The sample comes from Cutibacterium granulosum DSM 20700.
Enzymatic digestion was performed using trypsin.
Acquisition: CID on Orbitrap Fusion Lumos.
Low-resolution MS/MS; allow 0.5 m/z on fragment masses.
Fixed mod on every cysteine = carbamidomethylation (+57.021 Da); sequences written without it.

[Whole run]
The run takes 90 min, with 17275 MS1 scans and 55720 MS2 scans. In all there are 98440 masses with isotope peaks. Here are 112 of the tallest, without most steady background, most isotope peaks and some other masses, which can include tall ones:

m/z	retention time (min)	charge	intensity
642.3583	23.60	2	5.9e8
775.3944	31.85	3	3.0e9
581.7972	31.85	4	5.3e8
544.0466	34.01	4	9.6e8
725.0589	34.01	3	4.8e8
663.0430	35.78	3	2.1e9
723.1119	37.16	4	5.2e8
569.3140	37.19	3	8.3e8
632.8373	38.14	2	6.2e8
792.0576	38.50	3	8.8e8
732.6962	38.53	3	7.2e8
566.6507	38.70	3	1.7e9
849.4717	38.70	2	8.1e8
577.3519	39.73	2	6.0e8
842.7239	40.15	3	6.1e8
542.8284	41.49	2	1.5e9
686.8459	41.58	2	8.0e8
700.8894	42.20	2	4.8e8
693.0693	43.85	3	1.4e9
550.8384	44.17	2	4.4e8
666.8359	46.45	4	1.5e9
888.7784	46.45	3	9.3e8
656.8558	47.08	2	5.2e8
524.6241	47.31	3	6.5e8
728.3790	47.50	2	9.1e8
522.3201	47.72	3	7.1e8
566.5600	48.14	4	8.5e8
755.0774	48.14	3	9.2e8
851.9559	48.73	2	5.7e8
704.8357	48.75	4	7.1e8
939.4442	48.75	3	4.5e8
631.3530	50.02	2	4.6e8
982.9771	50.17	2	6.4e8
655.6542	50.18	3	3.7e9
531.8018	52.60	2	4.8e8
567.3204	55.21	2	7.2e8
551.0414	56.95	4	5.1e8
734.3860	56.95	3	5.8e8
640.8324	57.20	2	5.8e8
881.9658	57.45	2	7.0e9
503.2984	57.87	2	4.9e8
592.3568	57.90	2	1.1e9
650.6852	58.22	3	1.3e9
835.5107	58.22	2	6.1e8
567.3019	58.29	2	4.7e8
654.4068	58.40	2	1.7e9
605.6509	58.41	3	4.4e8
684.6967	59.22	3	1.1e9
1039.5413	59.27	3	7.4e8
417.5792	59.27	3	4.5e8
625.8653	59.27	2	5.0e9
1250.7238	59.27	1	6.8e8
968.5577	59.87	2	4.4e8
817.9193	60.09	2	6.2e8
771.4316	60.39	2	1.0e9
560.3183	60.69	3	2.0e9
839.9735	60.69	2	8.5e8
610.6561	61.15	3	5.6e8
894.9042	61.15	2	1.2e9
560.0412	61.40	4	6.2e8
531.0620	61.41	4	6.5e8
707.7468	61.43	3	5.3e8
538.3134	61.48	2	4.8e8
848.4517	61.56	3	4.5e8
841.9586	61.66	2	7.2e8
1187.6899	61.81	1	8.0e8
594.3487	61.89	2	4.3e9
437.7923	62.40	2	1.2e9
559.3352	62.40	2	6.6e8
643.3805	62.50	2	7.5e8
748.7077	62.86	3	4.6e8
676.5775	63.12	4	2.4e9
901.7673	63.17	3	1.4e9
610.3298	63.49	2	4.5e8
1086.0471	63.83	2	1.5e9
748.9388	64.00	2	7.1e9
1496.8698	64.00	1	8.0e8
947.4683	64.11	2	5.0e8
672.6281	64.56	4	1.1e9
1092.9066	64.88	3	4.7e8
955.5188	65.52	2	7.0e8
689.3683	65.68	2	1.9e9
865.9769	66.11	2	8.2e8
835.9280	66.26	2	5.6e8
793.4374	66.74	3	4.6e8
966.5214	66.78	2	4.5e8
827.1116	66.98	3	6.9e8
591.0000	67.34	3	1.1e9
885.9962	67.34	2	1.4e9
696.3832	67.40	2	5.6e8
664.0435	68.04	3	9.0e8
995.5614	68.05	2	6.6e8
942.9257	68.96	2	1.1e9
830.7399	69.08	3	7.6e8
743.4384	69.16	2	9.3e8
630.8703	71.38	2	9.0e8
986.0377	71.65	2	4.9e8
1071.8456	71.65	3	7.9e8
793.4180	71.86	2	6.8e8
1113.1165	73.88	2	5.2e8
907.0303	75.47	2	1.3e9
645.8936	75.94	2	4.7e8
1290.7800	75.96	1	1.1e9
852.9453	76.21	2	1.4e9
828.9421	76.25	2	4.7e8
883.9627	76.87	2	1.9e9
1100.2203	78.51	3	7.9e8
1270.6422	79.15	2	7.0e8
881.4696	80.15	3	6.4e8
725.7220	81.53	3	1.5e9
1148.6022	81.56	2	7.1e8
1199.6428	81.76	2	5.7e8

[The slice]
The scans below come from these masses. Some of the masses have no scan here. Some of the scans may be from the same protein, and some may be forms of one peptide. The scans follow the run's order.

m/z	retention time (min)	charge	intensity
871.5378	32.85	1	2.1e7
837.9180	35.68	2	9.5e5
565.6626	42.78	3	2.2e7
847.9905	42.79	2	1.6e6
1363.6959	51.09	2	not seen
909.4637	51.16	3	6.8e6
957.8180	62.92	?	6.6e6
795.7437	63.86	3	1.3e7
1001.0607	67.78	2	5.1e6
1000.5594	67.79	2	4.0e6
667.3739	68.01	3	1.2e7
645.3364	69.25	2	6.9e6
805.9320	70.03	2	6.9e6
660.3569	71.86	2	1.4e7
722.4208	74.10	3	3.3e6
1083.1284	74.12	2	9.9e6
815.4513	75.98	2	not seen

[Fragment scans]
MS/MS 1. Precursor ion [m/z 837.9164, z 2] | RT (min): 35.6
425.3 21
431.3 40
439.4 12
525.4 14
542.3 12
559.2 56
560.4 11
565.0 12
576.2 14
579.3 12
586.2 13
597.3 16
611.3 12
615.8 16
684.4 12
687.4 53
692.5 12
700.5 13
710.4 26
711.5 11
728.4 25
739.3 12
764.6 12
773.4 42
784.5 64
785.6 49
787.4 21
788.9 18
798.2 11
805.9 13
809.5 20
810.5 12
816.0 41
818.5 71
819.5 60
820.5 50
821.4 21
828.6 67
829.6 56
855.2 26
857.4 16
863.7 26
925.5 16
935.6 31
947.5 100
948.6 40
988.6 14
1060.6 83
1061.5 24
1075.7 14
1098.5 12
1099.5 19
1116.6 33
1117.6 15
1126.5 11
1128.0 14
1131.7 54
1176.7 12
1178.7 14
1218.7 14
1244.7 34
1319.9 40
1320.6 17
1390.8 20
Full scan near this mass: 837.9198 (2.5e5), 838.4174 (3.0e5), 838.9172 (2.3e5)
Fragment matches: -
Suggested sequence: unknown

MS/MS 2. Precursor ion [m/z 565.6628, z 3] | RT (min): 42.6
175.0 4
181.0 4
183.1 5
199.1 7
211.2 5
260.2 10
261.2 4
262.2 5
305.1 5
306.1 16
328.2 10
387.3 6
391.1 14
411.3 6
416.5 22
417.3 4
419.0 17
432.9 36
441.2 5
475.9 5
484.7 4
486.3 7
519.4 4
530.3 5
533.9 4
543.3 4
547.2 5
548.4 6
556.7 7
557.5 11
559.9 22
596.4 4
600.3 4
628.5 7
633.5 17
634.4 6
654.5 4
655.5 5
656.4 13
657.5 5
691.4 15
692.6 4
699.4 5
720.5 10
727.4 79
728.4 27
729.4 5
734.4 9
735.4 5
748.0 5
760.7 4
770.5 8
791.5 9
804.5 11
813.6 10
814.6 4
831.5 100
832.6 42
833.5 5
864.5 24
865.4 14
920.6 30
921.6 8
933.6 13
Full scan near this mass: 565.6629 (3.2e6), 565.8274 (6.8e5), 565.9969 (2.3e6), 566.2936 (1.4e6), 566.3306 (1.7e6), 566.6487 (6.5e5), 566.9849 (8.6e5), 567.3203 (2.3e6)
Fragment matches: 387.3 [y3] | 486.3 [y4] | 633.5 [y5] | 734.4 [y6] | 831.5 [y7] | 416.5 [y7^2] | 484.7 [y8^2] | 543.3 [b5] | 656.4 [b6] | 727.4 [b7] | 864.5 [b8] | 432.9 [b8^2] | 813.6 [y7-H2O] | 559.9 [prec-H2O^3] | 634.4 [y5+i] | 657.5 [b6+i] | 728.4 [b7+i] | 735.4 [y6+i] | 814.6 [y7-H2O+i] | 832.6 [y7+i] | 865.4 [b8+i]
Suggested sequence: RDVTAIAHPTFVVLR (confident)
Source protein: Amidohydrolase (L860_03060, A0A9X5LVE2)

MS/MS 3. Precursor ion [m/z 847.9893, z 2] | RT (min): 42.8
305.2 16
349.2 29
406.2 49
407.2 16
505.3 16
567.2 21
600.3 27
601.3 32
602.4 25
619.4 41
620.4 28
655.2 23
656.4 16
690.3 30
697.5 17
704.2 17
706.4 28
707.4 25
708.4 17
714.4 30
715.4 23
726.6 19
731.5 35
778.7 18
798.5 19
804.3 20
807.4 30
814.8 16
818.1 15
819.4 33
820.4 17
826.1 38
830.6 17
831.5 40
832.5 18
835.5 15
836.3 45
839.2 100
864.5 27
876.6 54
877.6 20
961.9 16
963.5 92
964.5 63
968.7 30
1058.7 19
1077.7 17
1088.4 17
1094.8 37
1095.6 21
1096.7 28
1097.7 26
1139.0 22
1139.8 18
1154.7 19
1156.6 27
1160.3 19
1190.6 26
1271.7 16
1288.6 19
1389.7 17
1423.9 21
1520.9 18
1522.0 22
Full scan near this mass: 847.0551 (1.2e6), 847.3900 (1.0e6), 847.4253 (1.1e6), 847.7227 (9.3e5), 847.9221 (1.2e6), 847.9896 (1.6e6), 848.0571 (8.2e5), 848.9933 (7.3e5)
The same neutral mass as scan 2, in a different charge state and at about the same time. The peaks in common include scan 2's b6, b8 and y7.
Fragment matches: 831.5 [y7] | 968.7 [y8] | 1423.9 [y13] | 656.4 [b6] | 864.5 [b8] | 1520.9 [b14] | 1389.7 [b13-H2O] | 839.2 [prec-H2O^2] | 832.5 [y7+i]
Suggested sequence: RDVTAIAHPTFVVLR (confident)
Source protein: Amidohydrolase (L860_03060, A0A9X5LVE2)

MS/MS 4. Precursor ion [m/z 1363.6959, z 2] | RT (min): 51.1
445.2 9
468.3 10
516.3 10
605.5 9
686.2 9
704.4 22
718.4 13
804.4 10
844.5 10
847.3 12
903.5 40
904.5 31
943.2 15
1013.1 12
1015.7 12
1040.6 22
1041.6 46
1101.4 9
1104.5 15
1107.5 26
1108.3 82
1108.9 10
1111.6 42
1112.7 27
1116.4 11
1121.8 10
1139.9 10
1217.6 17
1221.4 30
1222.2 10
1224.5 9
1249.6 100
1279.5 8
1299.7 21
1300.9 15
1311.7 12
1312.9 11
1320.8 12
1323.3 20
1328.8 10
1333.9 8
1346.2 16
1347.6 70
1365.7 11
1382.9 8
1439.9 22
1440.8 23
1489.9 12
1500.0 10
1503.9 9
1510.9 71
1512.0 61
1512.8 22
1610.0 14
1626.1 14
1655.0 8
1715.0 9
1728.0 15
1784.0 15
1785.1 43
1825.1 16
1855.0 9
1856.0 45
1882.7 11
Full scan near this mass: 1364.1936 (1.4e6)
Fragment matches: 605.5 [y5] | 718.4 [y6] | 903.5 [y8] | 1040.6 [y9] | 1111.6 [y10] | 1382.9 [y13] | 1439.9 [y14] | 1510.9 [y15] | 1784.0 [y18] | 1855.0 [y19] | 1107.5 [y22^2] | 1221.4 [y25^2] | 1365.7 [y13-NH3] | 844.5 [a9] | 1112.7 [y10+i] | 1440.8 [y14+i] | 1512.0 [y15+i]
Suggested sequence: AVDAGVPVYAGTDAGGTIAHGQISTEIR (confident)
Source protein: Amidohydrolase (L860_03060, A0A9X5LVE2)

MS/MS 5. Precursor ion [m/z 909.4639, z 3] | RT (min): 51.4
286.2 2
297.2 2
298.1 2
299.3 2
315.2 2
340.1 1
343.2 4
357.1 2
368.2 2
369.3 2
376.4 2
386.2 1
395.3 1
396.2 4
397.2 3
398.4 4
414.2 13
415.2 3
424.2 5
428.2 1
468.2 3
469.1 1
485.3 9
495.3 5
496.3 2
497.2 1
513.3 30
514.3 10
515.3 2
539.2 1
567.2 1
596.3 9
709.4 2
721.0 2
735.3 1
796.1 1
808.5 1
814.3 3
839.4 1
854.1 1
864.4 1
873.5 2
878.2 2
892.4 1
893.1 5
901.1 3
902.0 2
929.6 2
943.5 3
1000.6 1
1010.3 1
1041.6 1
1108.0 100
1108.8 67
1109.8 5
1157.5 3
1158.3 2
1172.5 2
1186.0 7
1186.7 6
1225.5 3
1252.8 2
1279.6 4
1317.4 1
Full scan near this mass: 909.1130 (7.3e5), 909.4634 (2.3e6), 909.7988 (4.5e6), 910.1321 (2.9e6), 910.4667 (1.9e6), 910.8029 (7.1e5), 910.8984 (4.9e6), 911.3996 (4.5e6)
Fragment matches: 1108.0 [y22^2] | 1186.0 [y24^2] | 286.2 [b3] | 414.2 [b5] | 513.3 [b6] | 943.5 [b10] | 396.2 [b5-H2O] | 495.3 [b6-H2O] | 485.3 [a6] | 415.2 [b5+i] | 496.3 [b6-H2O+i] | 514.3 [b6+i]
Suggested sequence: AVDAGVPVYAGTDAGGTIAHGQISTEIR (probable)
Source protein: Amidohydrolase (L860_03060, A0A9X5LVE2)

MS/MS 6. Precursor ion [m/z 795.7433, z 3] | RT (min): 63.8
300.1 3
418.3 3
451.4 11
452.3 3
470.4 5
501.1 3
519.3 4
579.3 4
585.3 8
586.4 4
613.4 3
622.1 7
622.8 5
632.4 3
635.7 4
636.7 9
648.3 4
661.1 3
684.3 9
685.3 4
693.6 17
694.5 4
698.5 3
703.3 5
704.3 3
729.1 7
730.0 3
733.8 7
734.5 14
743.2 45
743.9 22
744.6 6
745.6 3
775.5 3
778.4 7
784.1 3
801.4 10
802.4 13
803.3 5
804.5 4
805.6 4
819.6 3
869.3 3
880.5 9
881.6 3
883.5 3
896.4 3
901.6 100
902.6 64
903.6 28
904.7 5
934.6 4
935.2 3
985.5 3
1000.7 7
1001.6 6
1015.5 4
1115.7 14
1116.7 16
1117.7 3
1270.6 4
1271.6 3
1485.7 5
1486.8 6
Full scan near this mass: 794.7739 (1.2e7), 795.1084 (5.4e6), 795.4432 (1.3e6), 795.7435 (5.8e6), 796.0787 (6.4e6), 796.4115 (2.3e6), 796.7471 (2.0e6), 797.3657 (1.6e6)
Fragment matches: 418.3 [y4] | 519.3 [y5] | 632.4 [y6] | 901.6 [y9] | 451.4 [y9^2] | 1000.7 [y10] | 1115.7 [y11] | 744.6 [y15^2] | 613.4 [b5] | 801.4 [b7] | 985.5 [b9] | 579.3 [b11^2] | 1270.6 [b12] | 693.6 [b13^2] | 743.2 [b14^2] | 883.5 [y9-H2O] | 880.5 [b8-H2O] | 684.3 [b13-H2O^2] | 881.6 [b8-H2O+i] | 902.6 [y9+i] | 1271.6 [b12+i]
Suggested sequence: FLTNHGMPSDGIDVPTALTALSK (confident)
Source protein: Rhodanese (L860_07135, A0A9X5R0R0)

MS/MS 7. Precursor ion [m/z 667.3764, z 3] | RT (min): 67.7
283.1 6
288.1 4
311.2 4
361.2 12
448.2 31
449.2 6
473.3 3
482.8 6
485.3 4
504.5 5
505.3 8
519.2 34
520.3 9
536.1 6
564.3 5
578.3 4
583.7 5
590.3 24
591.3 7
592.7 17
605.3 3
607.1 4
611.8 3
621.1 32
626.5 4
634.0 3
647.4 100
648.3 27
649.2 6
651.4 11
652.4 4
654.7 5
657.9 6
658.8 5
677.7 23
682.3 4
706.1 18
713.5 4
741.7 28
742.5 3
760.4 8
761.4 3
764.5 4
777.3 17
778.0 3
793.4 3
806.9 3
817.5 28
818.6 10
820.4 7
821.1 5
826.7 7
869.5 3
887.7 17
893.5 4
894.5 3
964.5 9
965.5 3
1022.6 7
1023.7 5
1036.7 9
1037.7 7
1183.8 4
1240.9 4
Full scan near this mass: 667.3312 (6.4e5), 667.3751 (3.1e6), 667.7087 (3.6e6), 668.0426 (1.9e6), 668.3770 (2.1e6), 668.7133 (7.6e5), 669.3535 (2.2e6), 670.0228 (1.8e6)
Fragment matches: 361.2 [y2] | 448.2 [y3] | 519.2 [y4] | 590.3 [y5] | 647.4 [y6] | 760.4 [y7] | 817.5 [y8] | 964.5 [y9] | 887.7 [y16^2] | 1036.7 [b9] | 1183.8 [b10] | 592.7 [b10^2] | 621.1 [b11^2] | 677.7 [b12^2] | 706.1 [b13^2] | 741.7 [b14^2] | 777.3 [b15^2] | 820.4 [b16^2] | 449.2 [y3+i] | 520.3 [y4+i] | 591.3 [y5+i] | 648.3 [y6+i] | 761.4 [y7+i] | 818.6 [y8+i] | 965.5 [y9+i] | 1037.7 [b9+i]
Suggested sequence: LLSQLRDPLFGLGAASWR (confident)
Source protein: Amidohydrolase (L860_03060, A0A9X5LVE2)

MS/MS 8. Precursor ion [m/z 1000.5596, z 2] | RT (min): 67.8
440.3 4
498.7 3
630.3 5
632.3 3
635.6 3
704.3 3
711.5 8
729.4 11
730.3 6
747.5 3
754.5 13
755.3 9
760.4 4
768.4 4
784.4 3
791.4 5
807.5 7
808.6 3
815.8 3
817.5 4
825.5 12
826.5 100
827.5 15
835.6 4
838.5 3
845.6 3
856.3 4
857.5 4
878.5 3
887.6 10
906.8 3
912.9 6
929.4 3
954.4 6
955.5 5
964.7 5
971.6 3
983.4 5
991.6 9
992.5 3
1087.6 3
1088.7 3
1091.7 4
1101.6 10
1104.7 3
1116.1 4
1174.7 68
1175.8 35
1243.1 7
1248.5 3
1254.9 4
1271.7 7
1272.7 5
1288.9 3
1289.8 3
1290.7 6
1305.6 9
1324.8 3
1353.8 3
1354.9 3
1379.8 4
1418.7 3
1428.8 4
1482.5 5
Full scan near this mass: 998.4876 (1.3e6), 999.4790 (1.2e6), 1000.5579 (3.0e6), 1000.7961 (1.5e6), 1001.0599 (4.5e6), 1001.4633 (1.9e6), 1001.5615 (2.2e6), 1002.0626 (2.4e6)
Same neutral mass as scan 7, at another charge and at about the same time. Shared peaks include scan 7's y7, y8 and y16^2.
Fragment matches: 760.4 [y7] | 817.5 [y8] | 1174.7 [y11] | 887.6 [y16^2] | 711.5 [b6] | 826.5 [b7] | 1353.8 [b12] | 630.3 [y6-NH3] | 1271.7 [y12-H2O] | 1428.8 [y13-NH3] | 991.6 [prec-H2O^2] | 827.5 [b7+i] | 1175.8 [y11+i] | 1354.9 [b12+i]
Suggested sequence: LLSQLRDPLFGLGAASWR (probable)
Source protein: Amidohydrolase (L860_03060, A0A9X5LVE2)

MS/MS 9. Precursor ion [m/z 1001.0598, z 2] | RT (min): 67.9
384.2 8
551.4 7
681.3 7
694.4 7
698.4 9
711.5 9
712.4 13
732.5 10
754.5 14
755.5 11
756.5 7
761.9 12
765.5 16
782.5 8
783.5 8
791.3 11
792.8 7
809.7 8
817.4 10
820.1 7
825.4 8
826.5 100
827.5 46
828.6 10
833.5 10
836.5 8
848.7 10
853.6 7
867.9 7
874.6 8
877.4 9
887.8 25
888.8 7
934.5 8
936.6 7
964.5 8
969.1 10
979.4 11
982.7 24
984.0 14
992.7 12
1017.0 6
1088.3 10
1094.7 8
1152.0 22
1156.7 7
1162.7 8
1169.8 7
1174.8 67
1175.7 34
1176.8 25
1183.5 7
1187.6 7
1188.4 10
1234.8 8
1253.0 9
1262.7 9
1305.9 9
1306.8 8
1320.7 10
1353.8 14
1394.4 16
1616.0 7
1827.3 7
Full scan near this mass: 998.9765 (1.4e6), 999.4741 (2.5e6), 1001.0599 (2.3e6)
Fragment matches: 817.4 [y8] | 964.5 [y9] | 1174.8 [y11] | 887.8 [y16^2] | 711.5 [b6] | 826.5 [b7] | 1183.5 [b10] | 1353.8 [b12] | 1156.7 [y11-H2O] | 694.4 [b6-NH3] | 809.7 [b7-NH3] | 827.5 [b7+i] | 1175.7 [y11+i]
Suggested sequence: LLSQLRDPLFGLGAASWR isolated at M+1 (probable)
Source protein: Amidohydrolase (L860_03060, A0A9X5LVE2)

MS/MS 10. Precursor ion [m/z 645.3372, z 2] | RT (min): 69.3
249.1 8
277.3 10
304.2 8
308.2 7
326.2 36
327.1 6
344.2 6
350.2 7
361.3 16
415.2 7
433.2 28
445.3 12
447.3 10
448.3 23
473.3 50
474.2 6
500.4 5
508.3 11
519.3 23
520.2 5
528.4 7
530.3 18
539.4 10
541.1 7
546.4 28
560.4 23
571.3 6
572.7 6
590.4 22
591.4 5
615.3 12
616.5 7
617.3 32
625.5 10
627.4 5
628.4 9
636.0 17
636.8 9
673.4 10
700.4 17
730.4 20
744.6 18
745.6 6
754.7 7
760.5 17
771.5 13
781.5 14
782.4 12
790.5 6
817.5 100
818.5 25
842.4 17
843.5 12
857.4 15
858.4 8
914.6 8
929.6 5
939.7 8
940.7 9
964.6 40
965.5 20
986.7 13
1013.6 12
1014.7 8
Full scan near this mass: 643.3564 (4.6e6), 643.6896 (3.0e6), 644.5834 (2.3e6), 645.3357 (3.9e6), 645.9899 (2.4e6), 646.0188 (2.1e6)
Against scan 7, the neutral mass is about 710.45 Da lighter. Recurring here: scan 7's y2, y3, y4, y5, y7, y8 and y9. Moved by the same mass: scan 7's b9 to 326.2 (b3 here), b10 to 473.3 (b4 here).
Fragment matches: 361.3 [y2] | 448.3 [y3] | 519.3 [y4] | 590.4 [y5] | 760.5 [y7] | 817.5 [y8] | 964.6 [y9] | 539.4 [y10^2] | 326.2 [b3] | 473.3 [b4] | 530.3 [b5] | 700.4 [b7] | 771.5 [b8] | 842.4 [b9] | 929.6 [b10] | 344.2 [y2-NH3] | 308.2 [b3-H2O] | 625.5 [b6-H2O] | 445.3 [a4] | 474.2 [b4+i] | 520.2 [y4+i] | 591.4 [y5+i] | 818.5 [y8+i] | 965.5 [y9+i]
Suggested sequence: DPLFGLGAASWR (confident)
Source protein: Amidohydrolase (L860_03060, A0A9X5LVE2)

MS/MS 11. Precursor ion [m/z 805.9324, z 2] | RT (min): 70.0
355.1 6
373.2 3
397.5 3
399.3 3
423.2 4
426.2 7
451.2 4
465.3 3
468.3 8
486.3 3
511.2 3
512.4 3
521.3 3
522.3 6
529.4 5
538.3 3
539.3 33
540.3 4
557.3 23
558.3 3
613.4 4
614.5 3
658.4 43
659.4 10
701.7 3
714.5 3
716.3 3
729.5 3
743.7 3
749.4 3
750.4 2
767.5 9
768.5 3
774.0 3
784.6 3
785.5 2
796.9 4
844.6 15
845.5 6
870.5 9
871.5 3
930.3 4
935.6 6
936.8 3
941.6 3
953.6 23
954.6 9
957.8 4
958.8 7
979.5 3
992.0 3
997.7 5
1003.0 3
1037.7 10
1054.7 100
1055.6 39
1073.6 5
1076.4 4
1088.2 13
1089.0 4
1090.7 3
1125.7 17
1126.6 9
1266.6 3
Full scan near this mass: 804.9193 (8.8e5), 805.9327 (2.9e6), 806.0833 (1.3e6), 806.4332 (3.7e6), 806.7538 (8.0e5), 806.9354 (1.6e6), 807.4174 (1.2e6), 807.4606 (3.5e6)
Fragment matches: 658.4 [y6] | 844.6 [y7] | 1054.7 [y9] | 1125.7 [y10] | 373.2 [b4] | 486.3 [b5] | 557.3 [b6] | 767.5 [b8] | 953.6 [b9] | 468.3 [b5-H2O] | 539.3 [b6-H2O] | 935.6 [b9-H2O] | 529.4 [a6] | 540.3 [b6-H2O+i] | 558.3 [b6+i] | 659.4 [y6+i] | 768.5 [b8+i] | 845.5 [y7+i] | 936.8 [b9-H2O+i] | 954.6 [b9+i] | 1055.6 [y9+i] | 1126.6 [y10+i]
Suggested sequence: SIGDLAPLWPTDVAR (confident)
Source protein: Amidohydrolase (L860_03060, A0A9X5LVE2)

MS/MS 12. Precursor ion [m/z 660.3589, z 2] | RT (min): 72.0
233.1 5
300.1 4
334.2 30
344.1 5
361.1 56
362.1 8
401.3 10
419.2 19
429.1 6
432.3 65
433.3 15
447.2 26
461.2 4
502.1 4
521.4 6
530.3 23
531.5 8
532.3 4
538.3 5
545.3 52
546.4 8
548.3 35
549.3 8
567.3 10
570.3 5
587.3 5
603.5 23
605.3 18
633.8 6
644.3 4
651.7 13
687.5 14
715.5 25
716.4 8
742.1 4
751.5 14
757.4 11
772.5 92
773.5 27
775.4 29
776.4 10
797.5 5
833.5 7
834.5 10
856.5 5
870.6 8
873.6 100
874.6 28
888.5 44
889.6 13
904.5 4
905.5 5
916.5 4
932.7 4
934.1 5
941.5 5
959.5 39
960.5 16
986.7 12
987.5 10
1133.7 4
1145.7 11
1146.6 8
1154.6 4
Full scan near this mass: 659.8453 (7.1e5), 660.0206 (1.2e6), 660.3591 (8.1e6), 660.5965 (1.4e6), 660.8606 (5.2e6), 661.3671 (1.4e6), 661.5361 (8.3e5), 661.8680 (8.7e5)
Fragment matches: 361.1 [y2] | 432.3 [y3] | 545.3 [y4] | 715.5 [y6] | 772.5 [y7] | 873.6 [y8] | 986.7 [y9] | 1133.7 [y10] | 567.3 [y10^2] | 334.2 [b3] | 447.2 [b4] | 548.3 [b5] | 605.3 [b6] | 775.4 [b8] | 888.5 [b9] | 959.5 [b10] | 1145.7 [b11] | 856.5 [y8-NH3] | 530.3 [b5-H2O] | 587.3 [b6-H2O] | 644.3 [b7-H2O] | 757.4 [b8-H2O] | 870.6 [b9-H2O] | 941.5 [b10-H2O] | 419.2 [a4] | 362.1 [y2+i] | 433.3 [y3+i] | 546.4 [y4+i] | 549.3 [b5+i] | 716.4 [y6+i] | 773.5 [y7+i] | 776.4 [b8+i] | 874.6 [y8+i] | 889.6 [b9+i] | 960.5 [b10+i] | 1146.6 [b11+i]
Suggested sequence: ADFITGGLLAWR (confident)
Source protein: Rhodanese (L860_07135, A0A9X5R0R0)

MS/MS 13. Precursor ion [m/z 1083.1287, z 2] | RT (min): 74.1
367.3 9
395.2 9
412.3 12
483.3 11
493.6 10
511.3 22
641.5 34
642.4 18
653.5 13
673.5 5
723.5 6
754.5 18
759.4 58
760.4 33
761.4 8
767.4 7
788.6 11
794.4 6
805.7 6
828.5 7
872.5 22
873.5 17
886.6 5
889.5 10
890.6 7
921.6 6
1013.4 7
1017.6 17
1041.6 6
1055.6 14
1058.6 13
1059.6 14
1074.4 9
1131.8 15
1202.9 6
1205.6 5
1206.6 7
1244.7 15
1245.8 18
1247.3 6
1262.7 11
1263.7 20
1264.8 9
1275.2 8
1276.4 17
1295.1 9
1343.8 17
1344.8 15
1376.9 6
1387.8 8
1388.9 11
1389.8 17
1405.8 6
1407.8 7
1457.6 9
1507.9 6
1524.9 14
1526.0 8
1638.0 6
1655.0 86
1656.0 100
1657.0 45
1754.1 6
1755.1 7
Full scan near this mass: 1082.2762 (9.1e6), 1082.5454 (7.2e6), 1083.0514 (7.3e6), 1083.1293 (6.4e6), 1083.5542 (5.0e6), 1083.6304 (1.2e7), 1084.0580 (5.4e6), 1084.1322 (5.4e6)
Fragment matches: 641.5 [y6] | 788.6 [y7] | 889.5 [y8] | 1017.6 [y9] | 1244.7 [y11] | 1343.8 [y12] | 1655.0 [y15] | 1754.1 [y16] | 511.3 [b5] | 921.6 [b9] | 1524.9 [b14] | 872.5 [y8-NH3] | 1638.0 [y15-NH3] | 395.2 [b4-NH3] | 805.7 [b8-NH3] | 1507.9 [b14-NH3] | 483.3 [a5] | 794.4 [a8] | 412.3 [b4 or y4-H2O] | 1074.4 [prec-H2O^2] | 642.4 [y6+i] | 890.6 [y8+i] | 1344.8 [y12+i] | 1526.0 [b14+i] | 1656.0 [y15+i] | 1755.1 [y16+i]
Suggested sequence: QVALVPTLVNIQTFPNIAAR (probable)
Source protein: Amidohydrolase (L860_03060, A0A9X5LVE2)

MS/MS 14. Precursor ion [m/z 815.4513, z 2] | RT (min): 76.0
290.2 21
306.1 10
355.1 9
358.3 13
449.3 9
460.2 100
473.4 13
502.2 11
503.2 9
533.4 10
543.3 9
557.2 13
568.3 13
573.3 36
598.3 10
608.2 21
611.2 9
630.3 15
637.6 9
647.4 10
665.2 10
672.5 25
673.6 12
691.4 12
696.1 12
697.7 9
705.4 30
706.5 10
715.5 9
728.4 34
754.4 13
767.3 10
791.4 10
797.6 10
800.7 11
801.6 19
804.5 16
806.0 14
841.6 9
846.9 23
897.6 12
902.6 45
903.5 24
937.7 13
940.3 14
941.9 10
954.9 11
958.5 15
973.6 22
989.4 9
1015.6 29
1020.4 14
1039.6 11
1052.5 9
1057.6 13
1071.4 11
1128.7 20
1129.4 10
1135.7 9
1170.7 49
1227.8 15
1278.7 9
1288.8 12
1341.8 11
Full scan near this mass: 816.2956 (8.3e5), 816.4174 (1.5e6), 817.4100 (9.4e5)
Fragment matches: 290.2 [y2] | 460.2 [y4] | 573.3 [y5] | 672.5 [y6] | 801.6 [y7] | 902.6 [y8] | 1015.6 [y9] | 1128.7 [y10] | 1288.8 [y11] | 502.2 [b4] | 728.4 [b6] | 958.5 [b8] | 1057.6 [b9] | 1170.7 [b10] | 1227.8 [b11] | 1039.6 [b9-H2O] | 673.6 [y6+i] | 903.5 [y8+i]
Suggested sequence: LVECLLTEVIGLDR (confident)
Source protein: Repressor (H641_09044, U1GAB4)

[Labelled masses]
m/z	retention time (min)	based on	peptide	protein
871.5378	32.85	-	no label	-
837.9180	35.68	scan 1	no label	-
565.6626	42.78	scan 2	RDVTAIAHPTFVVLR	Amidohydrolase (A0A9X5LVE2)
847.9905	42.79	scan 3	RDVTAIAHPTFVVLR	Amidohydrolase (A0A9X5LVE2)
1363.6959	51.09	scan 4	AVDAGVPVYAGTDAGGTIAHGQISTEIR	Amidohydrolase (A0A9X5LVE2)
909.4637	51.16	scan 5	AVDAGVPVYAGTDAGGTIAHGQISTEIR	Amidohydrolase (A0A9X5LVE2)
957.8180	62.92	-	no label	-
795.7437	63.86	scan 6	FLTNHGMPSDGIDVPTALTALSK	Rhodanese (A0A9X5R0R0)
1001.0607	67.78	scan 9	LLSQLRDPLFGLGAASWR isolated at M+1	Amidohydrolase (A0A9X5LVE2)
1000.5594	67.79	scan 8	LLSQLRDPLFGLGAASWR	Amidohydrolase (A0A9X5LVE2)
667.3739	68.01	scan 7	LLSQLRDPLFGLGAASWR	Amidohydrolase (A0A9X5LVE2)
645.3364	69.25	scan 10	DPLFGLGAASWR	Amidohydrolase (A0A9X5LVE2)
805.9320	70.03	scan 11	SIGDLAPLWPTDVAR	Amidohydrolase (A0A9X5LVE2)
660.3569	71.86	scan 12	ADFITGGLLAWR	Rhodanese (A0A9X5R0R0)
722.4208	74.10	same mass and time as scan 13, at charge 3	QVALVPTLVNIQTFPNIAAR	Amidohydrolase (A0A9X5LVE2)
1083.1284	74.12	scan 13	QVALVPTLVNIQTFPNIAAR	Amidohydrolase (A0A9X5LVE2)
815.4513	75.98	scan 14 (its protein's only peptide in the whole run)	LVECLLTEVIGLDR	Repressor (U1GAB4) (rests on one peptide)

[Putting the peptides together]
- Scans 2, 3, 4, 5, 7, 8, 9, 10, 11 and 13: 6 peptides of Amidohydrolase (L860_03060, A0A9X5LVE2). These scans cover residues 181-195, 247-266, 292-337 and 368-382 of its 389 residues.
- Scans 6 and 12: 2 peptides of Rhodanese (L860_07135, A0A9X5R0R0). These scans cover residues 6-28 and 102-113 of its 127 residues.